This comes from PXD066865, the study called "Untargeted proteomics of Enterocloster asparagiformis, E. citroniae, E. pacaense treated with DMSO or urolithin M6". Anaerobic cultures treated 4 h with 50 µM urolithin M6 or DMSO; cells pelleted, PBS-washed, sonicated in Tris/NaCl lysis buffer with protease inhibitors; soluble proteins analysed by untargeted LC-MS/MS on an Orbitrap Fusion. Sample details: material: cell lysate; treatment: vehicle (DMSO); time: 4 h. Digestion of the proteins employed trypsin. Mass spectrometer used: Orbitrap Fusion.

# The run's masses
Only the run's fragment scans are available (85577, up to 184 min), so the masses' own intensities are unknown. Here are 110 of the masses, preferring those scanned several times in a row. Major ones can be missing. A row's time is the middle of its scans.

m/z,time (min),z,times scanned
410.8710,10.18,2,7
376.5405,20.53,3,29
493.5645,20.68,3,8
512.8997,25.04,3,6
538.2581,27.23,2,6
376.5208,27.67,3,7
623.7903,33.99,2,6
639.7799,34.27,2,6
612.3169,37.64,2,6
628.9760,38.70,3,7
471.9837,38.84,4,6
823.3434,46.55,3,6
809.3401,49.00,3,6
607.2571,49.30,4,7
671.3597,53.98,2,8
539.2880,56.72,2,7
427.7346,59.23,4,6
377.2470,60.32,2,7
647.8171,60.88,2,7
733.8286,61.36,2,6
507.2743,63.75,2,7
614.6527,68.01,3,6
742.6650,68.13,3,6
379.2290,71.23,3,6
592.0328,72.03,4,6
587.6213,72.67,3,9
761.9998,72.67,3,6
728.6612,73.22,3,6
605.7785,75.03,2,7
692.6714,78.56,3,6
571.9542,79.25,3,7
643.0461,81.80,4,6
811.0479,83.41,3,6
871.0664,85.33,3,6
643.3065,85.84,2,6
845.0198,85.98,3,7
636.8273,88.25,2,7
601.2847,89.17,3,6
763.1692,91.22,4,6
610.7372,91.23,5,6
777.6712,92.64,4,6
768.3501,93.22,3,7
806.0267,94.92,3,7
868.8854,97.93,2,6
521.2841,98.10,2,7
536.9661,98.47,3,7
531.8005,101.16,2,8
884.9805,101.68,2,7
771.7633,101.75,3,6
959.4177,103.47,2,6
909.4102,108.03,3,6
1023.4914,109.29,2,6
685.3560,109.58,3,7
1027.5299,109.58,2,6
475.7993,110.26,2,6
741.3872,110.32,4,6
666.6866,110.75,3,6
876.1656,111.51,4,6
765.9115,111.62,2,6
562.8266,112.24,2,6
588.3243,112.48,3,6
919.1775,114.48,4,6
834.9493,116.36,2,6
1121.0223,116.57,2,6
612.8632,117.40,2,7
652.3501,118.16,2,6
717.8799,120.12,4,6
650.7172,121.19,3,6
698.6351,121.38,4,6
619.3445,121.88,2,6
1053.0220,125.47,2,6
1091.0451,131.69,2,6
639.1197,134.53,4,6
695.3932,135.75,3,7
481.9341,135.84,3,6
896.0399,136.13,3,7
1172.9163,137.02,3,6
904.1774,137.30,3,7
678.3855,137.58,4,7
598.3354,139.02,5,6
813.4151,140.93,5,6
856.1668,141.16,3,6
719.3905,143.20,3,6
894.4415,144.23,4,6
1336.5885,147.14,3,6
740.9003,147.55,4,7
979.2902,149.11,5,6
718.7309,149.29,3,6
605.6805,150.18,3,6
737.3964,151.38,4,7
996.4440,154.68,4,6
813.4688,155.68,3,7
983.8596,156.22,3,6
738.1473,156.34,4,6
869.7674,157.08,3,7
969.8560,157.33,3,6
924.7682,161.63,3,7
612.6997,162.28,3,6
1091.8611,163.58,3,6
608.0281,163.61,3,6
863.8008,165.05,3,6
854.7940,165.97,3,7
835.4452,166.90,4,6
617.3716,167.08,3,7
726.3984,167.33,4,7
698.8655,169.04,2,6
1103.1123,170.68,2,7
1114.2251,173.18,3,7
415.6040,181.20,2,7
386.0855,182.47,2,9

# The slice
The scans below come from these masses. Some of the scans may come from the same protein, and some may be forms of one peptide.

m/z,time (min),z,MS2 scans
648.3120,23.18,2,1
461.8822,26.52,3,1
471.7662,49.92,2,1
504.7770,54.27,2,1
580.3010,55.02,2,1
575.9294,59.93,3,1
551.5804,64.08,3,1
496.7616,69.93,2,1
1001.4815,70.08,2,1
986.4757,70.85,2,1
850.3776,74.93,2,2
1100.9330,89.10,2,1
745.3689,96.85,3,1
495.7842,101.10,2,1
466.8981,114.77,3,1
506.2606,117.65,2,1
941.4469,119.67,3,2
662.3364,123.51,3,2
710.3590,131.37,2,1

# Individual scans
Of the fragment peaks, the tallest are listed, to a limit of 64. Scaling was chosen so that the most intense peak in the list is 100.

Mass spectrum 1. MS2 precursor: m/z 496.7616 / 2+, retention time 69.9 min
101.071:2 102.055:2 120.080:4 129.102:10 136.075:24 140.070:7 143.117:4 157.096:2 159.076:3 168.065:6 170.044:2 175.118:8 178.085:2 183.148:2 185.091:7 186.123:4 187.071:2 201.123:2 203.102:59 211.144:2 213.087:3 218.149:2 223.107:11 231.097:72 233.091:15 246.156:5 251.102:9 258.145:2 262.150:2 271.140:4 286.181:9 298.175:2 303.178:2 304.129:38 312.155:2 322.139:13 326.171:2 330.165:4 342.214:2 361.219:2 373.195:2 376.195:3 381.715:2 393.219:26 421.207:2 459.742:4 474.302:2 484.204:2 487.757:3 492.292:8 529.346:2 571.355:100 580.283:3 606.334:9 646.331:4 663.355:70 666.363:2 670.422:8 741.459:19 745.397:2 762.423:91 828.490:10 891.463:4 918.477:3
Best candidate: TEVGNVFAR
Probability correct: 99%
Alternatives: none
Protein: Galactose-1-phosphate uridylyltransferase (galT, C0CZ37, [Clostridium] asparagiforme)
Assigned peaks:
101.071 2 ?
102.055 2 immonium E
120.080 4 immonium F
129.102 10 internal VG-CO
136.075 24 ?
140.070 7 ?
143.117 4 ?
157.096 2 internal VG
159.076 3 ?
168.065 6 ?
170.044 2 ?
175.118 8 y1
178.085 2 ?
183.148 2 ?
185.091 7 ?
186.123 4 ?
187.071 2 ?
201.123 2 ?
203.102 59 a2
211.144 2 ?
213.087 3 b2-H2O
218.149 2 ?
223.107 11 ?
231.097 72 b2
233.091 15 ?
246.156 5 y2
251.102 9 ?
258.145 2 ?
262.150 2 ?
271.140 4 internal VGN
286.181 9 ?
298.175 2 ?
303.178 2 ?
304.129 38 ?
312.155 2 b3-H2O
322.139 13 ?
326.171 2 ?
330.165 4 b3
342.214 2 ?
361.219 2 ?
373.195 2 ?
376.195 3 y3-NH3
381.715 2 y7²⁺
393.219 26 y3
421.207 2 ?
459.742 4 ?
474.302 2 ?
484.204 2 b5-NH3
487.757 3 precursor-H2O²⁺
492.292 8 y4
529.346 2 ?
571.355 100 ?
580.283 3 ?
606.334 9 y5
646.331 4 y6-NH3
663.355 70 y6
666.363 2 ?
670.422 8 ?
741.459 19 ?
745.397 2 y7-NH3
762.423 91 y7
828.490 10 ?
891.463 4 y8
918.477 3 ?
Another precursor seems to contribute: YSAVPIVSR, 2+, precursor 496.28. Ions: b2 251.102, y2 262.150, b3 322.139, y3 361.219, b4 421.207, y4 474.302, y5 571.355, y6 670.422, y7 741.459, y8 828.490

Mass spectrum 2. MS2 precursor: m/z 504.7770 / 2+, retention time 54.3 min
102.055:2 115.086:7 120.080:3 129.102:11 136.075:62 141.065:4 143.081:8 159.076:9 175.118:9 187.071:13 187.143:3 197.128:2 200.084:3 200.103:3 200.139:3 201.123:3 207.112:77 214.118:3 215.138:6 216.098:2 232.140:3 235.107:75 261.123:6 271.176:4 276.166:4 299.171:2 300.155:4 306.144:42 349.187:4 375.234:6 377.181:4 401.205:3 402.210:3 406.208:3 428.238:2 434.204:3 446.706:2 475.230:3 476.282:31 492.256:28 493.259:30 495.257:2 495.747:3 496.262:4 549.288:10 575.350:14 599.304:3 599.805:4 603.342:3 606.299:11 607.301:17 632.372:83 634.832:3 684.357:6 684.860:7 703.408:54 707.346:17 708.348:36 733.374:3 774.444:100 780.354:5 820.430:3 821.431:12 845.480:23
Best candidate: YAAAGVTVTR
Probability correct: 99%
Alternatives: none
Protein: Galactose-1-phosphate uridylyltransferase (galT, C0CZ37, [Clostridium] asparagiforme)
Assigned peaks:
102.055 2 ?
115.086 7 internal AA-CO
120.080 3 ?
129.102 11 ?
136.075 62 immonium Y
141.065 4 ?
143.081 8 internal AA
159.076 9 ?
175.118 9 y1
187.071 13 ?
187.143 3 ?
197.128 2 ?
200.084 3 ?
200.103 3 internal AAG
200.139 3 ?
201.123 3 internal VT
207.112 77 a2
214.118 3 internal AAA
215.138 6 ?
216.098 2 ?
232.140 3 ?
235.107 75 b2
261.123 6 ?
271.176 4 ?
276.166 4 y2
299.171 2 internal AAGV
300.155 4 ?
306.144 42 b3
349.187 4 a4
375.234 6 y3
377.181 4 b4
401.205 3 ?
402.210 3 ?
406.208 3 a5
428.238 2 ?
434.204 3 b5
446.706 2 ?
475.230 3 ?
476.282 31 y4
492.256 28 ?
493.259 30 ?
495.257 2 ?
495.747 3 ?
496.262 4 precursor-NH3²⁺
549.288 10 ?
575.350 14 y5
599.304 3 ?
599.805 4 ?
603.342 3 ?
606.299 11 ?
607.301 17 ?
632.372 83 y6
634.832 3 ?
684.357 6 ?
684.860 7 ?
703.408 54 y7
707.346 17 ?
708.348 36 ?
733.374 3 ?
774.444 100 y8
780.354 5 ?
820.430 3 ?
821.431 12 ?
845.480 23 y9
Another precursor seems to contribute: GEITNPYGR, 2+, precursor 503.75. Ions: b2 187.071, y2 232.140, b3 300.155, b4 401.205, y4 492.256, y5 606.299, y6 707.346, y7 820.430

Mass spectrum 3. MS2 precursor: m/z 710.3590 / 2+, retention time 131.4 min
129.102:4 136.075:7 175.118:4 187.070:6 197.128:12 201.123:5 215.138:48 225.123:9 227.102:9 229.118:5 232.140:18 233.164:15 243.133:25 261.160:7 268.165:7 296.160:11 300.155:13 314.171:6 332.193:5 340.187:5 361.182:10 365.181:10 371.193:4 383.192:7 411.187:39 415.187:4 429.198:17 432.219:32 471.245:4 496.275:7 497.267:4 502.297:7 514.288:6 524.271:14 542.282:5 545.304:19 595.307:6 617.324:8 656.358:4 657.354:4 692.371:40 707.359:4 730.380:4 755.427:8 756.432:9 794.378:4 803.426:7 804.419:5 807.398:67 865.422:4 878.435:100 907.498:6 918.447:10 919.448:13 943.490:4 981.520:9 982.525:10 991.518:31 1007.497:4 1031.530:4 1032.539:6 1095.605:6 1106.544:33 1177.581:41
Best candidate: ELADLADFIAEGR
Probability correct: 99%
Alternatives: none
Protein: Galactose-1-phosphate uridylyltransferase (galT, C0CZ37, [Clostridium] asparagiforme)
Assigned peaks:
129.102 4 ?
136.075 7 ?
175.118 4 y1
187.070 6 internal AD
197.128 12 ?
201.123 5 internal DL-CO
215.138 48 a2
225.123 9 b2-H2O
227.102 9 ?
229.118 5 internal DL
232.140 18 y2
233.164 15 internal FI-CO
243.133 25 b2
261.160 7 internal FI
268.165 7 ?
296.160 11 b3-H2O
300.155 13 internal LAD
314.171 6 b3
332.193 5 internal FIA
340.187 5 ?
361.182 10 y3
365.181 10 ?
371.193 4 internal ADLA
383.192 7 ?
411.187 39 b4-H2O
415.187 4 ?
429.198 17 b4
432.219 32 y4
471.245 4 ?
496.275 7 ?
497.267 4 ?
502.297 7 ?
514.288 6 a5
524.271 14 b5-H2O
542.282 5 b5
545.304 19 y5
595.307 6 b6-H2O
617.324 8 ?
656.358 4 ?
657.354 4 ?
692.371 40 y6
707.359 4 ?
730.380 4 ?
755.427 8 ?
756.432 9 ?
794.378 4 ?
803.426 7 ?
804.419 5 ?
807.398 67 y7
865.422 4 ?
878.435 100 y8
907.498 6 ?
918.447 10 ?
919.448 13 ?
943.490 4 ?
981.520 9 ?
982.525 10 ?
991.518 31 y9
1007.497 4 ?
1031.530 4 ?
1032.539 6 ?
1095.605 6 ?
1106.544 33 y10
1177.581 41 y11

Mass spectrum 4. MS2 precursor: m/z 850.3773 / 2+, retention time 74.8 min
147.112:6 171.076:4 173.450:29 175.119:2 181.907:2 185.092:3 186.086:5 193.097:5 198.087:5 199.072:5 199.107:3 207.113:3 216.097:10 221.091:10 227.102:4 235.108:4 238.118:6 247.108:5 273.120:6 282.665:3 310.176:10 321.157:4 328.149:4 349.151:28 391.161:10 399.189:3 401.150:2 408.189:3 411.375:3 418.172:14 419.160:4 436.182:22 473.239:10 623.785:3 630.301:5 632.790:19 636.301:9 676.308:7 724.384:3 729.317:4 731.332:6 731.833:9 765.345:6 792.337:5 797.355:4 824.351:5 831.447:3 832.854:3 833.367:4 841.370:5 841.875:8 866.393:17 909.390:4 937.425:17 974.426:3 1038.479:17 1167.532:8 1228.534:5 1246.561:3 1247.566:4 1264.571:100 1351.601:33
Best candidate: YGQSPETATEYYYK
Probability correct: 99%
Alternatives: none
Protein: Galactose-1-phosphate uridylyltransferase (galT, C0CZ37, [Clostridium] asparagiforme)
Assigned peaks:
147.112 6 y1
171.076 4 ?
173.450 29 ?
175.119 2 ?
181.907 2 ?
185.092 3 internal SP
186.086 5 internal GQ
193.097 5 a2
198.087 5 internal QS-H2O
199.072 5 ?
199.107 3 internal PE-CO
207.113 3 ?
216.097 10 internal QS
221.091 10 b2
227.102 4 internal PE
235.108 4 ?
238.118 6 ?
247.108 5 ?
273.120 6 internal GQS
282.665 3 ?
310.176 10 y2
321.157 4 a3
328.149 4 internal PET
349.151 28 b3
391.161 10 ?
399.189 3 internal PETA
401.150 2 ?
408.189 3 a4
411.375 3 ?
418.172 14 b4-H2O
419.160 4 b4-NH3
436.182 22 b4
473.239 10 y3
623.785 3 y10-H2O²⁺
630.301 5 ?
632.790 19 y10²⁺
636.301 9 y4
676.308 7 y11²⁺
724.384 3 ?
729.317 4 ?
731.332 6 y12-H2O²⁺
731.833 9 y12-H2O²⁺ isotope
765.345 6 y5
792.337 5 ?
797.355 4 ?
824.351 5 ?
831.447 3 ?
832.854 3 ?
833.367 4 ?
841.370 5 precursor-H2O²⁺
841.875 8 precursor-H2O²⁺ isotope
866.393 17 y6
909.390 4 ?
937.425 17 y7
974.426 3 ?
1038.479 17 y8
1167.532 8 ?
1228.534 5 ?
1246.561 3 y10-H2O
1247.566 4 y10-H2O isotope
1264.571 100 y10
1351.601 33 y11

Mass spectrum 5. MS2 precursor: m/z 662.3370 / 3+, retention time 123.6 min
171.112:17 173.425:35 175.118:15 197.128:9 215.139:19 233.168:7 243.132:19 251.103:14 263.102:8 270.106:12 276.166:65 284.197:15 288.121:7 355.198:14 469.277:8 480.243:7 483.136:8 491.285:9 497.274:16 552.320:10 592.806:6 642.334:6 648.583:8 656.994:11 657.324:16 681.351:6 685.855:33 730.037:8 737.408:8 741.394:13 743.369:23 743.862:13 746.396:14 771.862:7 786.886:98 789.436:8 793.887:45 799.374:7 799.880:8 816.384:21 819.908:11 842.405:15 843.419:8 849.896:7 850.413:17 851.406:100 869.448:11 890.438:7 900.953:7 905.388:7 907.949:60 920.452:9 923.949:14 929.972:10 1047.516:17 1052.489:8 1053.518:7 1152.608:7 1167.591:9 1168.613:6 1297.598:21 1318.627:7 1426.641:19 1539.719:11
Best candidate: GLLESDSVVYRDLFDTR
Probability correct: 99%
Alternatives: none
Protein: Galactose-1-phosphate uridylyltransferase (galT, C0CZ37, [Clostridium] asparagiforme)
Assigned peaks:
171.112 17 b2
173.425 35 ?
175.118 15 y1
197.128 9 ?
215.139 19 internal LE-CO
233.168 7 ?
243.132 19 internal LE
251.103 14 ?
263.102 8 internal FD
270.106 12 ?
276.166 65 y2
284.197 15 b3
288.121 7 ?
355.198 14 ?
469.277 8 ?
480.243 7 ?
483.136 8 ?
491.285 9 ?
497.274 16 ?
552.320 10 ?
592.806 6 y9²⁺
642.334 6 y10²⁺
648.583 8 ?
656.994 11 ?
657.324 16 ?
681.351 6 ?
685.855 33 y11²⁺
730.037 8 ?
737.408 8 ?
741.394 13 ?
743.369 23 y12²⁺
743.862 13 ?
746.396 14 ?
771.862 7 ?
786.886 98 y13²⁺
789.436 8 ?
793.887 45 ?
799.374 7 ?
799.880 8 ?
816.384 21 ?
819.908 11 ?
842.405 15 y14-H2O²⁺
843.419 8 ?
849.896 7 ?
850.413 17 ?
851.406 100 y14²⁺
869.448 11 ?
890.438 7 ?
900.953 7 ?
905.388 7 ?
907.949 60 y15²⁺
920.452 9 ?
923.949 14 ?
929.972 10 ?
1047.516 17 ?
1052.489 8 ?
1053.518 7 ?
1152.608 7 ?
1167.591 9 ?
1168.613 6 ?
1297.598 21 ?
1318.627 7 ?
1426.641 19 ?
1539.719 11 ?

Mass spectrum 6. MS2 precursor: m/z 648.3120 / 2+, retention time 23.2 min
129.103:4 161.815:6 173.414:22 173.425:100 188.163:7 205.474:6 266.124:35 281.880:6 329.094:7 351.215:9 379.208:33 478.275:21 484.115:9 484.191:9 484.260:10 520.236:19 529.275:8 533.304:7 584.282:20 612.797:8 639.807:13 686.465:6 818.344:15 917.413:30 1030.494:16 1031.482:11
Best candidate: AGHLVQC[+58.0055]SSHAK
Probability correct: 90%
Alternatives: none
Protein: a variant or close relative of Ion-translocating oxidoreductase complex subunit B (rnfB, A0A3E2VF21, Enterocloster citroniae)
Assigned peaks:
129.103 4 y1-H2O
161.815 6 ?
173.414 22 ?
173.425 100 ?
188.163 7 ?
205.474 6 ?
266.124 35 b3
281.880 6 ?
329.094 7 ?
351.215 9 a4
379.208 33 b4
478.275 21 b5
484.115 9 ?
484.191 9 ?
484.260 10 ?
520.236 19 ?
529.275 8 y5
533.304 7 ?
584.282 20 y10²⁺
612.797 8 y11²⁺
639.807 13 ?
686.465 6 ?
818.344 15 y7
917.413 30 y8
1030.494 16 y9
1031.482 11 ?

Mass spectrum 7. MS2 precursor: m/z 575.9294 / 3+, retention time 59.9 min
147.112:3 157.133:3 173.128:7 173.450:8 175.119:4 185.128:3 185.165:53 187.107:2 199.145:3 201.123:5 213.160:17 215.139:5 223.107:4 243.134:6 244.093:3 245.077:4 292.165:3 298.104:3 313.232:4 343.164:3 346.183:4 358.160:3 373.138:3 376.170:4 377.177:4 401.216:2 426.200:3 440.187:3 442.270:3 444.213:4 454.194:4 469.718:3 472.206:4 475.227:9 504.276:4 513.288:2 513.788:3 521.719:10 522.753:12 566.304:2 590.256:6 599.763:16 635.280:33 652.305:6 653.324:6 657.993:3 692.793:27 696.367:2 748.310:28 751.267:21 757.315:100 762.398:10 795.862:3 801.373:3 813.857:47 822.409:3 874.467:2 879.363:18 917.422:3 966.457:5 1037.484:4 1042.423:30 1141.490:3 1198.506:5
Best candidate: VLEDAGVYKC[+58.0055]DENGR
Probability correct: 90%
Alternatives: none
Protein: Galactose-1-phosphate uridylyltransferase (galT, C0CZ37, [Clostridium] asparagiforme)
Assigned peaks:
147.112 3 ?
157.133 3 ?
173.128 7 ?
173.450 8 ?
175.119 4 y1
185.128 3 ?
185.165 53 a2
187.107 2 ?
199.145 3 ?
201.123 5 ?
213.160 17 b2
215.139 5 internal LE-CO
223.107 4 ?
243.134 6 internal LE
244.093 3 internal EN
245.077 4 internal ED
292.165 3 internal YK
298.104 3 ?
313.232 4 ?
343.164 3 internal DAGV
346.183 4 y3
358.160 3 internal LED
373.138 3 internal EDAG
376.170 4 ?
377.177 4 ?
401.216 2 ?
426.200 3 ?
440.187 3 y7²⁺
442.270 3 ?
444.213 4 ?
454.194 4 ?
469.718 3 ?
472.206 4 ?
475.227 9 y4
504.276 4 ?
513.288 2 ?
513.788 3 ?
521.719 10 y8²⁺
522.753 12 ?
566.304 2 ?
590.256 6 y5
599.763 16 y10²⁺
635.280 33 y11²⁺
652.305 6 ?
653.324 6 ?
657.993 3 ?
692.793 27 y12²⁺
696.367 2 ?
748.310 28 y13-H2O²⁺
751.267 21 y6
757.315 100 y13²⁺
762.398 10 ?
795.862 3 ?
801.373 3 ?
813.857 47 y14²⁺
822.409 3 ?
874.467 2 ?
879.363 18 y7
917.422 3 ?
966.457 5 ?
1037.484 4 ?
1042.423 30 y8
1141.490 3 y9
1198.506 5 y10

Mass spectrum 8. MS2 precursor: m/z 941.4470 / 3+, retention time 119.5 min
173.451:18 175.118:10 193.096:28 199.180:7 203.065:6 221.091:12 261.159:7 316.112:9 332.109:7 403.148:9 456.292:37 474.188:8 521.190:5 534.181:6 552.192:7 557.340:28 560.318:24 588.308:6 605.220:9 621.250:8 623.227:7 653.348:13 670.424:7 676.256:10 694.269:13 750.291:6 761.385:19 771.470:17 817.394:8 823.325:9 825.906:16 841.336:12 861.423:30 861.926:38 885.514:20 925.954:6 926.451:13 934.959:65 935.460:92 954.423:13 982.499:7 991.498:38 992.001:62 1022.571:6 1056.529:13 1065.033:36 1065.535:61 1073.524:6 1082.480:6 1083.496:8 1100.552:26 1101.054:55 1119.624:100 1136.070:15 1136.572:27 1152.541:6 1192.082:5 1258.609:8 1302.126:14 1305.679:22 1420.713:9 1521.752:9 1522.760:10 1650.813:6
Best candidate: GYSDEAAFIFAETDGEPHNTITPIAR
Probability correct: 99%
Alternatives: none
Protein: Galactose-1-phosphate uridylyltransferase (galT, C0CZ37, [Clostridium] asparagiforme)
Assigned peaks:
173.451 18 ?
175.118 10 y1
193.096 28 a2
199.180 7 ?
203.065 6 internal SD
221.091 12 b2
261.159 7 internal FI
316.112 9 internal DEA
332.109 7 internal SDE
403.148 9 internal SDEA
456.292 37 y4
474.188 8 ?
521.190 5 ?
534.181 6 b5-H2O
552.192 7 b5
557.340 28 y5
560.318 24 y10²⁺
588.308 6 ?
605.220 9 b6-H2O
621.250 8 ?
623.227 7 b6
653.348 13 y12²⁺
670.424 7 y6
676.256 10 b7-H2O
694.269 13 b7
750.291 6 ?
761.385 19 y14²⁺
771.470 17 y7
817.394 8 y15-NH3²⁺
823.325 9 b8-H2O
825.906 16 y15²⁺
841.336 12 b8
861.423 30 y16²⁺
861.926 38 y16²⁺ isotope
885.514 20 y8
925.954 6 y17-H2O²⁺
926.451 13 y17-NH3²⁺
934.959 65 y17²⁺
935.460 92 y17²⁺ isotope
954.423 13 b9
982.499 7 y18-H2O²⁺
991.498 38 y18²⁺
992.001 62 y18²⁺ isotope
1022.571 6 y9
1056.529 13 y19-NH3²⁺
1065.033 36 y19²⁺
1065.535 61 y19²⁺ isotope
1073.524 6 ?
1082.480 6 ?
1083.496 8 ?
1100.552 26 y20²⁺
1101.054 55 y20²⁺ isotope
1119.624 100 y10
1136.070 15 y21²⁺
1136.572 27 y21²⁺ isotope
1152.541 6 ?
1192.082 5 y22-NH3²⁺
1258.609 8 ?
1302.126 14 ?
1305.679 22 y12
1420.713 9 y13
1521.752 9 y14
1522.760 10 y14 isotope
1650.813 6 y15

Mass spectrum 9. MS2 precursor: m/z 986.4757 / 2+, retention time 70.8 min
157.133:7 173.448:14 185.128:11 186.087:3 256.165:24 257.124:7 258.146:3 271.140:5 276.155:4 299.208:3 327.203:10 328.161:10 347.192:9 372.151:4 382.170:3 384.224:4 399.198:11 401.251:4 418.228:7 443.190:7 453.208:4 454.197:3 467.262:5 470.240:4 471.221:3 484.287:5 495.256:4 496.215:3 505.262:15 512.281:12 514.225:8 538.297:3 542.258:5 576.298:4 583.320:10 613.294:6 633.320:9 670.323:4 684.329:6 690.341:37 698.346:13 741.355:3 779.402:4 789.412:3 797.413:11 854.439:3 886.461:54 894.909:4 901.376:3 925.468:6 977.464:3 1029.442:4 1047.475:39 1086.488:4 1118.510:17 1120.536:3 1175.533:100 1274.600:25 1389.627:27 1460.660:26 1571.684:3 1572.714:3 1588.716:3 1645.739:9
Best candidate: AIAAGQADVGAC[+58.0055]PVGGASAAEK
Probability correct: 90%
Alternatives: none
Protein: Ion-translocating oxidoreductase complex subunit B (rnfB, A0A3E2VF21, Enterocloster citroniae)
Assigned peaks:
157.133 7 a2
173.448 14 ?
185.128 11 b2
186.087 3 internal GQ
256.165 24 b3
257.124 7 internal AGQ
258.146 3 y2-H2O
271.140 5 ?
276.155 4 y2
299.208 3 a4
327.203 10 b4
328.161 10 internal AAGQ
347.192 9 y3
372.151 4 internal GQAD
382.170 3 ?
384.224 4 b5
399.198 11 ?
401.251 4 ?
418.228 7 y4
443.190 7 ?
453.208 4 ?
454.197 3 ?
467.262 5 ?
470.240 4 ?
471.221 3 ?
484.287 5 a6
495.256 4 b6-NH3
496.215 3 ?
505.262 15 y5
512.281 12 b6
514.225 8 ?
538.297 3 ?
542.258 5 ?
576.298 4 y6
583.320 10 b7
613.294 6 ?
633.320 9 y7
670.323 4 ?
684.329 6 ?
690.341 37 y8
698.346 13 b8
741.355 3 ?
779.402 4 b9-H2O
789.412 3 y9
797.413 11 b9
854.439 3 b10
886.461 54 y10
894.909 4 ?
901.376 3 ?
925.468 6 b11
977.464 3 precursor-H2O²⁺
1029.442 4 ?
1047.475 39 y11
1086.488 4 b12
1118.510 17 y12
1120.536 3 ?
1175.533 100 y13
1274.600 25 y14
1389.627 27 y15
1460.660 26 y16
1571.684 3 y17-NH3
1572.714 3 ?
1588.716 3 y17
1645.739 9 y18

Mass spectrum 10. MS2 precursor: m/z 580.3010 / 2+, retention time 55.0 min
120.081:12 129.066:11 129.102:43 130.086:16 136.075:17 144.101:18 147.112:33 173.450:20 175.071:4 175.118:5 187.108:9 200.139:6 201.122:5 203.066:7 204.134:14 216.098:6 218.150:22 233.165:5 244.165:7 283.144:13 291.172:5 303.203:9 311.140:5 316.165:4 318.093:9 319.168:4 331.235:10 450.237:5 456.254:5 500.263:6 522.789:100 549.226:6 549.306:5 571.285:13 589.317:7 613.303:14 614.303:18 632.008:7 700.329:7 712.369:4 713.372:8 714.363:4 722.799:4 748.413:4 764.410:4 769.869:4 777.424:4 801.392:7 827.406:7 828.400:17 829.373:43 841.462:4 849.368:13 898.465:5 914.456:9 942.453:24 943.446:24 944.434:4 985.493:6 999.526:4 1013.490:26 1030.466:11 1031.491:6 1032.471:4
Best candidate: DIRADEELAK
Probability correct: 99%
Alternatives: none
Protein: Galactose-1-phosphate uridylyltransferase (galT, C0CZ37, [Clostridium] asparagiforme)
Assigned peaks:
120.081 12 ?
129.066 11 ?
129.102 43 y1-H2O
130.086 16 y1-NH3
136.075 17 ?
144.101 18 ?
147.112 33 y1
173.450 20 ?
175.071 4 ?
175.118 5 ?
187.108 9 ?
200.139 6 y2-H2O
201.122 5 a2
203.066 7 ?
204.134 14 ?
216.098 6 ?
218.150 22 y2
233.165 5 ?
244.165 7 ?
283.144 13 ?
291.172 5 ?
303.203 9 ?
311.140 5 ?
316.165 4 ?
318.093 9 ?
319.168 4 ?
331.235 10 y3
450.237 5 ?
456.254 5 b4
500.263 6 ?
522.789 100 y9²⁺
549.226 6 ?
549.306 5 ?
571.285 13 b5
589.317 7 y5
613.303 14 ?
614.303 18 ?
632.008 7 ?
700.329 7 b6
712.369 4 ?
713.372 8 ?
714.363 4 ?
722.799 4 ?
748.413 4 ?
764.410 4 ?
769.869 4 ?
777.424 4 ?
801.392 7 ?
827.406 7 ?
828.400 17 ?
829.373 43 b7
841.462 4 ?
849.368 13 ?
898.465 5 ?
914.456 9 y8-NH3
942.453 24 b8
943.446 24 ?
944.434 4 ?
985.493 6 a9
999.526 4 ?
1013.490 26 b9
1030.466 11 ?
1031.491 6 ?
1032.471 4 ?
Another precursor seems to contribute: GASDDVYM[+15.9949]VGK, 2+, precursor 579.26. Ions: b2 129.066, y2 204.134, b3 216.098, y3 303.203, y4 450.237, y5 613.303, y6 712.369

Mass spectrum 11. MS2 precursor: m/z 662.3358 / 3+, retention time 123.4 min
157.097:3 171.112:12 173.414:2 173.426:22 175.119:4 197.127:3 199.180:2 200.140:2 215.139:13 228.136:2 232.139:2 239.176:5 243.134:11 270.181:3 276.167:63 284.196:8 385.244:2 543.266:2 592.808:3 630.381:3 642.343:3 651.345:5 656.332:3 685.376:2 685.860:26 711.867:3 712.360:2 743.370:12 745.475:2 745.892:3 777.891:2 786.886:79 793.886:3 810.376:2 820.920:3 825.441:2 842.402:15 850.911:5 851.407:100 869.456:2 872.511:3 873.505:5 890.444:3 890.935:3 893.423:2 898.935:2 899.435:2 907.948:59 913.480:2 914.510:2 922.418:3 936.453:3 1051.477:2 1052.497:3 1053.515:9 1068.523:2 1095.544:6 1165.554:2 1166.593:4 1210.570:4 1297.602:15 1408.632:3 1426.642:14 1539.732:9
The same precursor as scan 5 and at about the same time. Shared peaks include scan 5's y2, y9²⁺, y10²⁺, y11²⁺, y12²⁺, y13²⁺, y14²⁺ and y15²⁺.
Best candidate: GLLESDSVVYRDLFDTR
Probability correct: 99%
Alternatives: none
Protein: Galactose-1-phosphate uridylyltransferase (galT, C0CZ37, [Clostridium] asparagiforme)
Assigned peaks:
157.097 3 ?
171.112 12 b2
173.414 2 ?
173.426 22 ?
175.119 4 y1
197.127 3 ?
199.180 2 ?
200.140 2 ?
215.139 13 internal LE-CO
228.136 2 ?
232.139 2 ?
239.176 5 ?
243.134 11 internal LE
270.181 3 ?
276.167 63 y2
284.196 8 b3
385.244 2 ?
543.266 2 y8²⁺
592.808 3 y9²⁺
630.381 3 ?
642.343 3 y10²⁺
651.345 5 y5
656.332 3 precursor-H2O³⁺
685.376 2 ?
685.860 26 y11²⁺
711.867 3 ?
712.360 2 ?
743.370 12 y12²⁺
745.475 2 ?
745.892 3 ?
777.891 2 ?
786.886 79 y13²⁺
793.886 3 ?
810.376 2 ?
820.920 3 ?
825.441 2 ?
842.402 15 y14-H2O²⁺
850.911 5 ?
851.407 100 y14²⁺
869.456 2 ?
872.511 3 ?
873.505 5 ?
890.444 3 ?
890.935 3 ?
893.423 2 ?
898.935 2 y15-H2O²⁺
899.435 2 y15-NH3²⁺
907.948 59 y15²⁺
913.480 2 ?
914.510 2 ?
922.418 3 ?
936.453 3 ?
1051.477 2 ?
1052.497 3 ?
1053.515 9 ?
1068.523 2 ?
1095.544 6 ?
1165.554 2 ?
1166.593 4 y9-H2O
1210.570 4 ?
1297.602 15 ?
1408.632 3 ?
1426.642 14 ?
1539.732 9 ?

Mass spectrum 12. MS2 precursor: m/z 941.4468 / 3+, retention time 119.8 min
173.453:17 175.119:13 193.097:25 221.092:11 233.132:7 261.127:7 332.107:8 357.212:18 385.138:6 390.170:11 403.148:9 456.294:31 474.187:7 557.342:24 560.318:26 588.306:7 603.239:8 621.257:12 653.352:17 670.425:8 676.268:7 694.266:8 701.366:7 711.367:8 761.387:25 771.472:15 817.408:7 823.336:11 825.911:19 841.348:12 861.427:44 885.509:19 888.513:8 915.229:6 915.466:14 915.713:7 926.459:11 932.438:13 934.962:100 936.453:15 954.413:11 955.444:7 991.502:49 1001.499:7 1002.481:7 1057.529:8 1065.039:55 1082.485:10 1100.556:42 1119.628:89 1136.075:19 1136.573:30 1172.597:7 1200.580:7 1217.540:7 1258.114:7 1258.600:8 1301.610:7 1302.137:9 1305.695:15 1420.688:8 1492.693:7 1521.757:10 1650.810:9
The same precursor as scan 8 and at about the same time. Shared peaks include scan 8's y15, y15²⁺, y16²⁺, y17²⁺, y18²⁺, y19²⁺, y20²⁺ and y21²⁺.
Best candidate: GYSDEAAFIFAETDGEPHNTITPIAR
Probability correct: 99%
Alternatives: none
Protein: Galactose-1-phosphate uridylyltransferase (galT, C0CZ37, [Clostridium] asparagiforme)
Assigned peaks:
173.453 17 ?
175.119 13 y1
193.097 25 a2
221.092 11 b2
233.132 7 ?
261.127 7 ?
332.107 8 internal SDE
357.212 18 ?
385.138 6 ?
390.170 11 ?
403.148 9 internal SDEA
456.294 31 y4
474.187 7 ?
557.342 24 y5
560.318 26 y10²⁺
588.306 7 ?
603.239 8 ?
621.257 12 ?
653.352 17 y12²⁺
670.425 8 y6
676.268 7 ?
694.266 8 b7
701.366 7 ?
711.367 8 ?
761.387 25 y14²⁺
771.472 15 y7
817.408 7 ?
823.336 11 ?
825.911 19 y15²⁺
841.348 12 ?
861.427 44 y16²⁺
885.509 19 y8
888.513 8 ?
915.229 6 ?
915.466 14 ?
915.713 7 ?
926.459 11 ?
932.438 13 ?
934.962 100 y17²⁺
936.453 15 ?
954.413 11 b9
955.444 7 ?
991.502 49 y18²⁺
1001.499 7 ?
1002.481 7 ?
1057.529 8 ?
1065.039 55 y19²⁺
1082.485 10 ?
1100.556 42 y20²⁺
1119.628 89 y10
1136.075 19 y21²⁺
1136.573 30 y21²⁺ isotope
1172.597 7 ?
1200.580 7 ?
1217.540 7 ?
1258.114 7 y23²⁺
1258.600 8 ?
1301.610 7 ?
1302.137 9 ?
1305.695 15 y12
1420.688 8 ?
1492.693 7 ?
1521.757 10 y14
1650.810 9 y15

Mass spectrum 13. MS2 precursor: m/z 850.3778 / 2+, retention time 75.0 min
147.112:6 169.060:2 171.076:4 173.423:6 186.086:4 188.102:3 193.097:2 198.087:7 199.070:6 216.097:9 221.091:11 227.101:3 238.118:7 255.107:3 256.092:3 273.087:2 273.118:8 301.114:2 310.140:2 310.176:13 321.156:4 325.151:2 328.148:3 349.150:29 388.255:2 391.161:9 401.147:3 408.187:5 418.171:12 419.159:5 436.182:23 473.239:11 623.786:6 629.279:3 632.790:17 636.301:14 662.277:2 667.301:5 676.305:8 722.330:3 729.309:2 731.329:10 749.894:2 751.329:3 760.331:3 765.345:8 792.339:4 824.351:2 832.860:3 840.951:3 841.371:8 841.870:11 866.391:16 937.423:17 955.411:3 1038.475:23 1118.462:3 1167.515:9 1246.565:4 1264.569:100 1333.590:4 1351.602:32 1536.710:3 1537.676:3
The same precursor as scan 4 and at about the same time. The peaks in common include scan 4's y5, y6, y7, y8, y10, y10²⁺, y11 and y11²⁺.
Best candidate: YGQSPETATEYYYK
Probability correct: 99%
Alternatives: none
Protein: Galactose-1-phosphate uridylyltransferase (galT, C0CZ37, [Clostridium] asparagiforme)
Assigned peaks:
147.112 6 y1
169.060 2 ?
171.076 4 ?
173.423 6 ?
186.086 4 internal GQ
188.102 3 internal QS-CO
193.097 2 a2
198.087 7 internal QS-H2O
199.070 6 ?
216.097 9 internal QS
221.091 11 b2
227.101 3 internal PE
238.118 7 ?
255.107 3 internal GQS-H2O
256.092 3 ?
273.087 2 ?
273.118 8 internal GQS
301.114 2 ?
310.140 2 internal PET-H2O
310.176 13 y2
321.156 4 a3
325.151 2 ?
328.148 3 internal PET
349.150 29 b3
388.255 2 ?
391.161 9 ?
401.147 3 ?
408.187 5 a4
418.171 12 b4-H2O
419.159 5 b4-NH3
436.182 23 b4
473.239 11 y3
623.786 6 y10-H2O²⁺
629.279 3 internal PETATE
632.790 17 y10²⁺
636.301 14 y4
662.277 2 b6
667.301 5 y11-H2O²⁺
676.305 8 y11²⁺
722.330 3 ?
729.309 2 ?
731.329 10 y12-H2O²⁺
749.894 2 ?
751.329 3 ?
760.331 3 y13-NH3²⁺
765.345 8 y5
792.339 4 ?
824.351 2 ?
832.860 3 ?
840.951 3 ?
841.371 8 precursor-H2O²⁺
841.870 11 precursor-NH3²⁺
866.391 16 y6
937.423 17 y7
955.411 3 ?
1038.475 23 y8
1118.462 3 ?
1167.515 9 y9
1246.565 4 y10-H2O
1264.569 100 y10
1333.590 4 y11-H2O
1351.602 32 y11
1536.710 3 ?
1537.676 3 ?

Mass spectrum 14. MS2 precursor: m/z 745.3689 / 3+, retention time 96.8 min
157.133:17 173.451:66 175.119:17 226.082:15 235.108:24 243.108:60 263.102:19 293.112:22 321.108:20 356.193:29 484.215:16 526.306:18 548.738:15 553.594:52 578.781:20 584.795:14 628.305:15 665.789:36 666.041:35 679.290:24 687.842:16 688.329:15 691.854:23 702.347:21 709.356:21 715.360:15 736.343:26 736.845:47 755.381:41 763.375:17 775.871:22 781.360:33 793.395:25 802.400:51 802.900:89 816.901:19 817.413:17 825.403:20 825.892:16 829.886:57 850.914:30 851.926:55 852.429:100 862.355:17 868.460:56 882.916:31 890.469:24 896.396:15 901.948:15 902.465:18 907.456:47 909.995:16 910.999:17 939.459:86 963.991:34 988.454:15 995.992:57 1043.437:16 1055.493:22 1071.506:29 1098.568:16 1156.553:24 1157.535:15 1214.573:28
Best candidate: NQILDVM[+15.9949]GLSEYREPEAPR via the M+1 peak
Probability correct: 90%
Alternatives: none
Protein: Galactose-1-phosphate uridylyltransferase (galT, C0CZ37, [Clostridium] asparagiforme)
Assigned peaks:
157.133 17 ?
173.451 66 ?
175.119 17 y1
226.082 15 b2-NH3
235.108 24 ?
243.108 60 b2
263.102 19 ?
293.112 22 ?
321.108 20 ?
356.193 29 b3
484.215 16 ?
526.306 18 ?
548.738 15 ?
553.594 52 ?
578.781 20 ?
584.795 14 ?
628.305 15 ?
665.789 36 ?
666.041 35 ?
679.290 24 ?
687.842 16 ?
688.329 15 ?
691.854 23 ?
702.347 21 y12²⁺
709.356 21 ?
715.360 15 ?
736.343 26 ?
736.845 47 ?
755.381 41 ?
763.375 17 ?
775.871 22 y13²⁺
781.360 33 ?
793.395 25 ?
802.400 51 ?
802.900 89 ?
816.901 19 ?
817.413 17 ?
825.403 20 y14²⁺
825.892 16 ?
829.886 57 ?
850.914 30 y15-CH4SO²⁺
851.926 55 ?
852.429 100 ?
862.355 17 ?
868.460 56 ?
882.916 31 y15²⁺
890.469 24 ?
896.396 15 ?
901.948 15 ?
902.465 18 ?
907.456 47 y16-CH4SO²⁺
909.995 16 ?
910.999 17 ?
939.459 86 y16²⁺
963.991 34 ?
988.454 15 ?
995.992 57 y17²⁺
1043.437 16 ?
1055.493 22 ?
1071.506 29 ?
1098.568 16 ?
1156.553 24 ?
1157.535 15 ?
1214.573 28 ?

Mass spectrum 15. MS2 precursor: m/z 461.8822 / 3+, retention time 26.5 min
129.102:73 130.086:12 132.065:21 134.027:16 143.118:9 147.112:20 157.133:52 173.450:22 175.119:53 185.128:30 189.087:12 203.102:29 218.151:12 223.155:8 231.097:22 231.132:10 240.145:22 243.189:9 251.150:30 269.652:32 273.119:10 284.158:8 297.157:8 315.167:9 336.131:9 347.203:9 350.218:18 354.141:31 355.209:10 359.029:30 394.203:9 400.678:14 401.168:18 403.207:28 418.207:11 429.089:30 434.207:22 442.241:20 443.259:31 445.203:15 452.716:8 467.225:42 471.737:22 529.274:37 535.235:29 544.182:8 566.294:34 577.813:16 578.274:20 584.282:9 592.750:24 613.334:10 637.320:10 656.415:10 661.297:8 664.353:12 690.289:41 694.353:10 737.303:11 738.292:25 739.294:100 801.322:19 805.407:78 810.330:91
Best candidate: SEHLVQC[+58.0055]SSHAK
Probability correct: 90%
Alternatives: none
Protein: Ion-translocating oxidoreductase complex subunit B (rnfB, A0A3E2VF21, Enterocloster citroniae)
Assigned peaks:
129.102 73 y1-H2O
130.086 12 y1-NH3
132.065 21 ?
134.027 16 ?
143.118 9 ?
147.112 20 y1
157.133 52 ?
173.450 22 ?
175.119 53 ?
185.128 30 ?
189.087 12 a2
203.102 29 ?
218.151 12 y2
223.155 8 ?
231.097 22 ?
231.132 10 ?
240.145 22 ?
243.189 9 ?
251.150 30 ?
269.652 32 ?
273.119 10 ?
284.158 8 ?
297.157 8 ?
315.167 9 ?
336.131 9 b3-H2O
347.203 9 ?
350.218 18 internal HLV
354.141 31 b3
355.209 10 y3
359.029 30 ?
394.203 9 ?
400.678 14 ?
401.168 18 y7-NH3²⁺
403.207 28 ?
418.207 11 ?
429.089 30 ?
434.207 22 ?
442.241 20 y4
443.259 31 ?
445.203 15 ?
452.716 8 ?
467.225 42 b4
471.737 22 ?
529.274 37 y5
535.235 29 ?
544.182 8 ?
566.294 34 b5
577.813 16 ?
578.274 20 ?
584.282 9 y10²⁺
592.750 24 ?
613.334 10 ?
637.320 10 ?
656.415 10 ?
661.297 8 ?
664.353 12 ?
690.289 41 y6
694.353 10 b6
737.303 11 ?
738.292 25 ?
739.294 100 ?
801.322 19 y7-NH3
805.407 78 ?
810.330 91 ?

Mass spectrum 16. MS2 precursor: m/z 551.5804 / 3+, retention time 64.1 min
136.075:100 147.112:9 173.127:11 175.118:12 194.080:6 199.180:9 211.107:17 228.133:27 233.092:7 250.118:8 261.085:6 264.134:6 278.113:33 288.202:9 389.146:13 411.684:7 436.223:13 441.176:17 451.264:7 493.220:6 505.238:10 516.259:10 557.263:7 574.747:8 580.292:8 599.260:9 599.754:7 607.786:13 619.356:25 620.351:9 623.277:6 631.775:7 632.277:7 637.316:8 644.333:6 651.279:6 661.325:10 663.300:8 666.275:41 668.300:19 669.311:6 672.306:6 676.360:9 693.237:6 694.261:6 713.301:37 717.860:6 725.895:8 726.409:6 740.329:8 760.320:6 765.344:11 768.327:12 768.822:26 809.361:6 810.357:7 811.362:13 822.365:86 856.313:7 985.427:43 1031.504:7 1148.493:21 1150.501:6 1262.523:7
Best candidate: VQYNYYGVDDC[+58.0055]KK
Probability correct: 90%
Alternatives: none
Protein: Ion-translocating oxidoreductase complex subunit B (rnfB, A0A3E2VF21, Enterocloster citroniae)
Assigned peaks:
136.075 100 immonium Y
147.112 9 y1
173.127 11 ?
175.118 12 ?
194.080 6 ?
199.180 9 ?
211.107 17 b2-NH3
228.133 27 b2
233.092 7 ?
250.118 8 internal YN-CO
261.085 6 ?
264.134 6 ?
278.113 33 internal YN
288.202 9 ?
389.146 13 ?
411.684 7 y7²⁺
436.223 13 y3
441.176 17 internal YNY
451.264 7 ?
493.220 6 y8²⁺
505.238 10 b4
516.259 10 ?
557.263 7 ?
574.747 8 y9²⁺
580.292 8 ?
599.260 9 ?
599.754 7 ?
607.786 13 ?
619.356 25 ?
620.351 9 ?
623.277 6 ?
631.775 7 y10²⁺
632.277 7 y10²⁺ isotope
637.316 8 ?
644.333 6 ?
651.279 6 b5-NH3
661.325 10 ?
663.300 8 ?
666.275 41 y5
668.300 19 b5
669.311 6 ?
672.306 6 ?
676.360 9 ?
693.237 6 ?
694.261 6 ?
713.301 37 y11²⁺
717.860 6 ?
725.895 8 ?
726.409 6 ?
740.329 8 ?
760.320 6 ?
765.344 11 y6
768.327 12 y12-H2O²⁺
768.822 26 y12-NH3²⁺
809.361 6 ?
810.357 7 ?
811.362 13 ?
822.365 86 y7
856.313 7 ?
985.427 43 y8
1031.504 7 ?
1148.493 21 y9
1150.501 6 ?
1262.523 7 y10

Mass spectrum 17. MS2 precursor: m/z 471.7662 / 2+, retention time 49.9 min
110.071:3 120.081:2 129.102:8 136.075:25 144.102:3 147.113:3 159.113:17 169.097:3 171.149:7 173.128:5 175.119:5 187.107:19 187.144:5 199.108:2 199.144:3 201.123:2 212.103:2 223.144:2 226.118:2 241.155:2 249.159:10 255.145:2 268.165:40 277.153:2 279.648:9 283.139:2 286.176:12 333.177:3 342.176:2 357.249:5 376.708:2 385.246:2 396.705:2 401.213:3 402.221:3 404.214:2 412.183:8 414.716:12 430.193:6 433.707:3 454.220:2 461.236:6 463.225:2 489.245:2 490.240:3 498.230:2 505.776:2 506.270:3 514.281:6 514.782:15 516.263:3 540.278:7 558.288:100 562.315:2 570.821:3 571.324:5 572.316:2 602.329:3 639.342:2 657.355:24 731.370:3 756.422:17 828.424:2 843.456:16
Best candidate: VSVVPGAGEK
Probability correct: 99%
Alternatives: none
Protein: Ion-translocating oxidoreductase complex subunit B (rnfB, A0A3E2VF21, Enterocloster citroniae)
Assigned peaks:
110.071 3 ?
120.081 2 ?
129.102 8 y1-H2O
136.075 25 ?
144.102 3 ?
147.113 3 y1
159.113 17 a2
169.097 3 b2-H2O
171.149 7 internal VV-CO
173.128 5 ?
175.119 5 ?
187.107 19 b2
187.144 5 ?
199.108 2 ?
199.144 3 internal VV
201.123 2 ?
212.103 2 ?
223.144 2 ?
226.118 2 internal PGA
241.155 2 ?
249.159 10 ?
255.145 2 ?
268.165 40 b3-H2O
277.153 2 ?
279.648 9 y6²⁺
283.139 2 internal PGAG
286.176 12 b3
333.177 3 y3
342.176 2 ?
357.249 5 a4
376.708 2 ?
385.246 2 b4
396.705 2 ?
401.213 3 ?
402.221 3 ?
404.214 2 y4
412.183 8 internal PGAGE
414.716 12 ?
430.193 6 ?
433.707 3 ?
454.220 2 ?
461.236 6 y5
463.225 2 ?
489.245 2 ?
490.240 3 ?
498.230 2 ?
505.776 2 ?
506.270 3 ?
514.281 6 ?
514.782 15 ?
516.263 3 ?
540.278 7 y6-H2O
558.288 100 y6
562.315 2 ?
570.821 3 ?
571.324 5 ?
572.316 2 ?
602.329 3 ?
639.342 2 y7-H2O
657.355 24 y7
731.370 3 ?
756.422 17 y8
828.424 2 ?
843.456 16 y9

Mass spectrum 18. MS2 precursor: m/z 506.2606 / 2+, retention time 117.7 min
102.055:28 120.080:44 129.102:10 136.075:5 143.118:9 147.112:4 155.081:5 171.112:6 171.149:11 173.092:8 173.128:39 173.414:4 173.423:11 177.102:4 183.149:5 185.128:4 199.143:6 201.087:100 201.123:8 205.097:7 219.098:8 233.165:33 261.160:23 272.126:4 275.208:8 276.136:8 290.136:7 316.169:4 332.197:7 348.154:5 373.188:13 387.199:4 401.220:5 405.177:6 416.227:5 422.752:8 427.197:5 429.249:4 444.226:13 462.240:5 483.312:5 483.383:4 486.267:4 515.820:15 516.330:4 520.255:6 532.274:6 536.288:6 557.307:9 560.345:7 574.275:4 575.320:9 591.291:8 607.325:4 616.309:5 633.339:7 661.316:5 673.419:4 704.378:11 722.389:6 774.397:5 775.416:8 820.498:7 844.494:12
Best candidate: FLASVGFAEA
Probability correct: 80%
Alternatives: none
Protein: Galactose-1-phosphate uridylyltransferase (galT, C0CZ37, [Clostridium] asparagiforme), if the peptide is right
Assigned peaks:
102.055 28 immonium E
120.080 44 immonium F
129.102 10 ?
136.075 5 ?
143.118 9 ?
147.112 4 ?
155.081 5 ?
171.112 6 ?
171.149 11 ?
173.092 8 ?
173.128 39 ?
173.414 4 ?
173.423 11 ?
177.102 4 internal GF-CO
183.149 5 ?
185.128 4 internal LA
199.143 6 ?
201.087 100 y2-H2O
201.123 8 ?
205.097 7 internal GF
219.098 8 y2
233.165 33 a2
261.160 23 b2
272.126 4 y3-H2O
275.208 8 ?
276.136 8 internal GFA
290.136 7 y3
316.169 4 ?
332.197 7 b3
348.154 5 internal FAE
373.188 13 ?
387.199 4 ?
401.220 5 b4-H2O
405.177 6 internal GFAE
416.227 5 ?
422.752 8 ?
427.197 5 ?
429.249 4 ?
444.226 13 ?
462.240 5 ?
483.312 5 ?
483.383 4 ?
486.267 4 ?
515.820 15 ?
516.330 4 ?
520.255 6 ?
532.274 6 ?
536.288 6 ?
557.307 9 b6-H2O
560.345 7 ?
574.275 4 ?
575.320 9 b6
591.291 8 ?
607.325 4 ?
616.309 5 ?
633.339 7 ?
661.316 5 ?
673.419 4 ?
704.378 11 b7-H2O
722.389 6 b7
774.397 5 ?
775.416 8 b8-H2O
820.498 7 ?
844.494 12 ?

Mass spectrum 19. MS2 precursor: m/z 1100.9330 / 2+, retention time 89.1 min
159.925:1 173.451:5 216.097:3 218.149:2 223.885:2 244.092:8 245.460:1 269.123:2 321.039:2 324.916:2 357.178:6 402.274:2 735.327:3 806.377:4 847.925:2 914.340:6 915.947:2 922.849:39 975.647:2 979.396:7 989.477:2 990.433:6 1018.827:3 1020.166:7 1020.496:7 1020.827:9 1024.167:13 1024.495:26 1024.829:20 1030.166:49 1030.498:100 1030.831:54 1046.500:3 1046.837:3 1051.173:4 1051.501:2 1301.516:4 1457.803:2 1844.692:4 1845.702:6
Best candidate: NELPGNNC[+58.0055]GGC[+58.0055]GYAGC[+58.0055]DALAK
Probability correct: 90%
Alternatives: none
Protein: Ion-translocating oxidoreductase complex subunit B (rnfB, A0A3E2VF21, Enterocloster citroniae)
Assigned peaks:
159.925 1 ?
173.451 5 ?
216.097 3 a2
218.149 2 y2
223.885 2 ?
244.092 8 b2
245.460 1 ?
269.123 2 internal PGN
321.039 2 ?
324.916 2 ?
357.178 6 b3
402.274 2 y4
735.327 3 y7
806.377 4 y8
847.925 2 ?
914.340 6 y18-NH3²⁺
915.947 2 ?
922.849 39 y18²⁺
975.647 2 ?
979.396 7 y19²⁺
989.477 2 ?
990.433 6 ?
1018.827 3 ?
1020.166 7 ?
1020.496 7 ?
1020.827 9 ?
1024.167 13 ?
1024.495 26 ?
1024.829 20 ?
1030.166 49 ?
1030.498 100 ?
1030.831 54 ?
1046.500 3 ?
1046.837 3 ?
1051.173 4 ?
1051.501 2 ?
1301.516 4 y13
1457.803 2 ?
1844.692 4 y18
1845.702 6 y18 isotope

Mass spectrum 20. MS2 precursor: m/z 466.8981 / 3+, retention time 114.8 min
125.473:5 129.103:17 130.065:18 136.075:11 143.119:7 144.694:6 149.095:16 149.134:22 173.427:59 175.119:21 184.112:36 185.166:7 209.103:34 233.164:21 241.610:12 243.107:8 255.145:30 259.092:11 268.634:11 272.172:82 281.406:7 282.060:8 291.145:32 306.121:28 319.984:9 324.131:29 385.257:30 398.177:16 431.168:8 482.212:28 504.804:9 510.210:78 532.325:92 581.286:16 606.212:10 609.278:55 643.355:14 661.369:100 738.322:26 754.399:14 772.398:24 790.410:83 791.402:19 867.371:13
Best candidate: HADWVEEFLPR
Probability correct: 99%
Alternatives: none
Protein: Galactose-1-phosphate uridylyltransferase (galT, C0CZ37, [Clostridium] asparagiforme)
Assigned peaks:
125.473 5 ?
129.103 17 ?
130.065 18 ?
136.075 11 ?
143.119 7 ?
144.694 6 ?
149.095 16 ?
149.134 22 ?
173.427 59 ?
175.119 21 y1
184.112 36 ?
185.166 7 ?
209.103 34 b2
233.164 21 ?
241.610 12 ?
243.107 8 ?
255.145 30 y2-NH3
259.092 11 internal EE
268.634 11 ?
272.172 82 y2
281.406 7 ?
282.060 8 ?
291.145 32 ?
306.121 28 b3-H2O
319.984 9 ?
324.131 29 b3
385.257 30 y3
398.177 16 ?
431.168 8 ?
482.212 28 a4
504.804 9 ?
510.210 78 b4
532.325 92 y4
581.286 16 a5
606.212 10 ?
609.278 55 b5
643.355 14 y5-H2O
661.369 100 y5
738.322 26 b6
754.399 14 ?
772.398 24 y6-H2O
790.410 83 y6
791.402 19 ?
867.371 13 b7

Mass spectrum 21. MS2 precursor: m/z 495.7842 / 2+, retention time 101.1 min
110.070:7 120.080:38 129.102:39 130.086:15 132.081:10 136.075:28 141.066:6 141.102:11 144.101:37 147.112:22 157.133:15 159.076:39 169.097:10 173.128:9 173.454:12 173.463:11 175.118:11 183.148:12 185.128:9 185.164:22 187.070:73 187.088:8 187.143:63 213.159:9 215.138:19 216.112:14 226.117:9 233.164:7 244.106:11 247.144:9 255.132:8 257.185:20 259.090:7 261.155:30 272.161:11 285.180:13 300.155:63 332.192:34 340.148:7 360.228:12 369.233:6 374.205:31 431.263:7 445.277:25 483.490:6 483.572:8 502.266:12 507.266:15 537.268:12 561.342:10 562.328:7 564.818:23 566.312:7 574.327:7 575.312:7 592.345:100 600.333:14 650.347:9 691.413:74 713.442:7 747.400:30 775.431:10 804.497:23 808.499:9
Best candidate: DALVFLANK
Probability correct: 99%
Alternatives: none
Protein: ABC-type phosphate transport system substrate-binding protein (ABID13_001777, A0ABV2FVU0, Enterocloster citroniae)
Assigned peaks:
110.070 7 ?
120.080 38 immonium F
129.102 39 y1-H2O
130.086 15 y1-NH3
132.081 10 ?
136.075 28 ?
141.066 6 ?
141.102 11 ?
144.101 37 ?
147.112 22 y1
157.133 15 internal AL-CO
159.076 39 a2
169.097 10 ?
173.128 9 ?
173.454 12 ?
173.463 11 ?
175.118 11 ?
183.148 12 ?
185.128 9 internal AL
185.164 22 internal LV-CO
187.070 73 b2
187.088 8 ?
187.143 63 ?
213.159 9 internal LV
215.138 19 ?
216.112 14 ?
226.117 9 ?
233.164 7 ?
244.106 11 ?
247.144 9 internal VF
255.132 8 ?
257.185 20 ?
259.090 7 ?
261.155 30 y2
272.161 11 a3
285.180 13 ?
300.155 63 b3
332.192 34 y3
340.148 7 ?
360.228 12 internal LVF
369.233 6 ?
374.205 31 ?
431.263 7 internal ALVF
445.277 25 y4
483.490 6 ?
483.572 8 ?
502.266 12 ?
507.266 15 ?
537.268 12 ?
561.342 10 ?
562.328 7 ?
564.818 23 ?
566.312 7 ?
574.327 7 ?
575.312 7 y5-NH3
592.345 100 y5
600.333 14 ?
650.347 9 ?
691.413 74 y6
713.442 7 ?
747.400 30 ?
775.431 10 ?
804.497 23 y7
808.499 9 ?

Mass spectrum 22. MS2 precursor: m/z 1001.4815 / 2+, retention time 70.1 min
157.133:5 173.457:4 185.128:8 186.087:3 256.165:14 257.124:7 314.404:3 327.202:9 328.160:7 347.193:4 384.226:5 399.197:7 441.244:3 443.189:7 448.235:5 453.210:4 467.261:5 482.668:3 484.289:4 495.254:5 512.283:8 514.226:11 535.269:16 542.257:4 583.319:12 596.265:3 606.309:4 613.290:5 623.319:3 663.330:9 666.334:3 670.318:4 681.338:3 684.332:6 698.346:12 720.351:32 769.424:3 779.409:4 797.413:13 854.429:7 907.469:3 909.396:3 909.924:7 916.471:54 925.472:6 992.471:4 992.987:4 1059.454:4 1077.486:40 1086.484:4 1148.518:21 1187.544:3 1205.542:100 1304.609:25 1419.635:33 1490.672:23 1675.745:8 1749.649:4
Best candidate: AIAAGQADVGAC[+58.0055]PVGGASTAEK
Probability correct: 90%
Alternatives: none
Protein: a variant or close relative of Ion-translocating oxidoreductase complex subunit B (rnfB, A0A3E2VF21, Enterocloster citroniae)
Assigned peaks:
157.133 5 a2
173.457 4 ?
185.128 8 b2
186.087 3 internal GQ
256.165 14 b3
257.124 7 internal AGQ
314.404 3 ?
327.202 9 b4
328.160 7 internal AAGQ
347.193 4 y3
384.226 5 b5
399.197 7 ?
441.244 3 ?
443.189 7 ?
448.235 5 y4
453.210 4 ?
467.261 5 ?
482.668 3 ?
484.289 4 a6
495.254 5 b6-NH3
512.283 8 b6
514.226 11 ?
535.269 16 y5
542.257 4 ?
583.319 12 b7
596.265 3 ?
606.309 4 y6
613.290 5 ?
623.319 3 ?
663.330 9 y7
666.334 3 ?
670.318 4 ?
681.338 3 ?
684.332 6 ?
698.346 12 b8
720.351 32 y8
769.424 3 a9
779.409 4 b9-H2O
797.413 13 b9
854.429 7 b10
907.469 3 b11-H2O
909.396 3 ?
909.924 7 ?
916.471 54 y10
925.472 6 b11
992.471 4 precursor-H2O²⁺
992.987 4 ?
1059.454 4 ?
1077.486 40 y11
1086.484 4 b12
1148.518 21 y12
1187.544 3 y13-H2O
1205.542 100 y13
1304.609 25 y14
1419.635 33 y15
1490.672 23 y16
1675.745 8 y18
1749.649 4 ?

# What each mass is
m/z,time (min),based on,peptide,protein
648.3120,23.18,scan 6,AGHLVQC[+58.0055]SSHAK,a variant or close relative of rnfB
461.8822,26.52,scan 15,SEHLVQC[+58.0055]SSHAK,rnfB
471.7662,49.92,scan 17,VSVVPGAGEK,rnfB
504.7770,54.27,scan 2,YAAAGVTVTR,galT
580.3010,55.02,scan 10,DIRADEELAK,galT
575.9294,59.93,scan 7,VLEDAGVYKC[+58.0055]DENGR,galT
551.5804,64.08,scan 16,VQYNYYGVDDC[+58.0055]KK,rnfB
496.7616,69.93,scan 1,TEVGNVFAR,galT
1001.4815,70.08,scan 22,AIAAGQADVGAC[+58.0055]PVGGASTAEK,a variant or close relative of rnfB
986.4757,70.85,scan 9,AIAAGQADVGAC[+58.0055]PVGGASAAEK,rnfB
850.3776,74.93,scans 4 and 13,YGQSPETATEYYYK,galT
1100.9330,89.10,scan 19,NELPGNNC[+58.0055]GGC[+58.0055]GYAGC[+58.0055]DALAK,rnfB
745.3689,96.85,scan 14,NQILDVM[+15.9949]GLSEYREPEAPR via the M+1 peak,galT
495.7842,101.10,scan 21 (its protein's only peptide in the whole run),DALVFLANK,ABC-type phosphate transport system substrate-binding protein (A0ABV2FVU0) (rests on one peptide)
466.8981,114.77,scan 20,HADWVEEFLPR,galT
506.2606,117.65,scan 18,FLASVGFAEA (uncertain),"galT, if the peptide is right"
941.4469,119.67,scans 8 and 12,GYSDEAAFIFAETDGEPHNTITPIAR,galT
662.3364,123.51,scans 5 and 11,GLLESDSVVYRDLFDTR,galT
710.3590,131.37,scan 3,ELADLADFIAEGR,galT

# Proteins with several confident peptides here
- Scans 1, 2, 3, 4, 5, 7, 8, 10, 11, 12, 13, 14 and 20: 10 peptides of Galactose-1-phosphate uridylyltransferase (galT, C0CZ37, [Clostridium] asparagiforme). These scans cover residues 29-47, 67-83, 103-116, 333-358, 416-459 and 468-491 of its 506 residues. Scan 18 may belong here too.
- Scans 6, 9, 15, 16, 17, 19 and 22: 7 peptides of Ion-translocating oxidoreductase complex subunit B (rnfB, A0A3E2VF21, Enterocloster citroniae) or of its close relatives.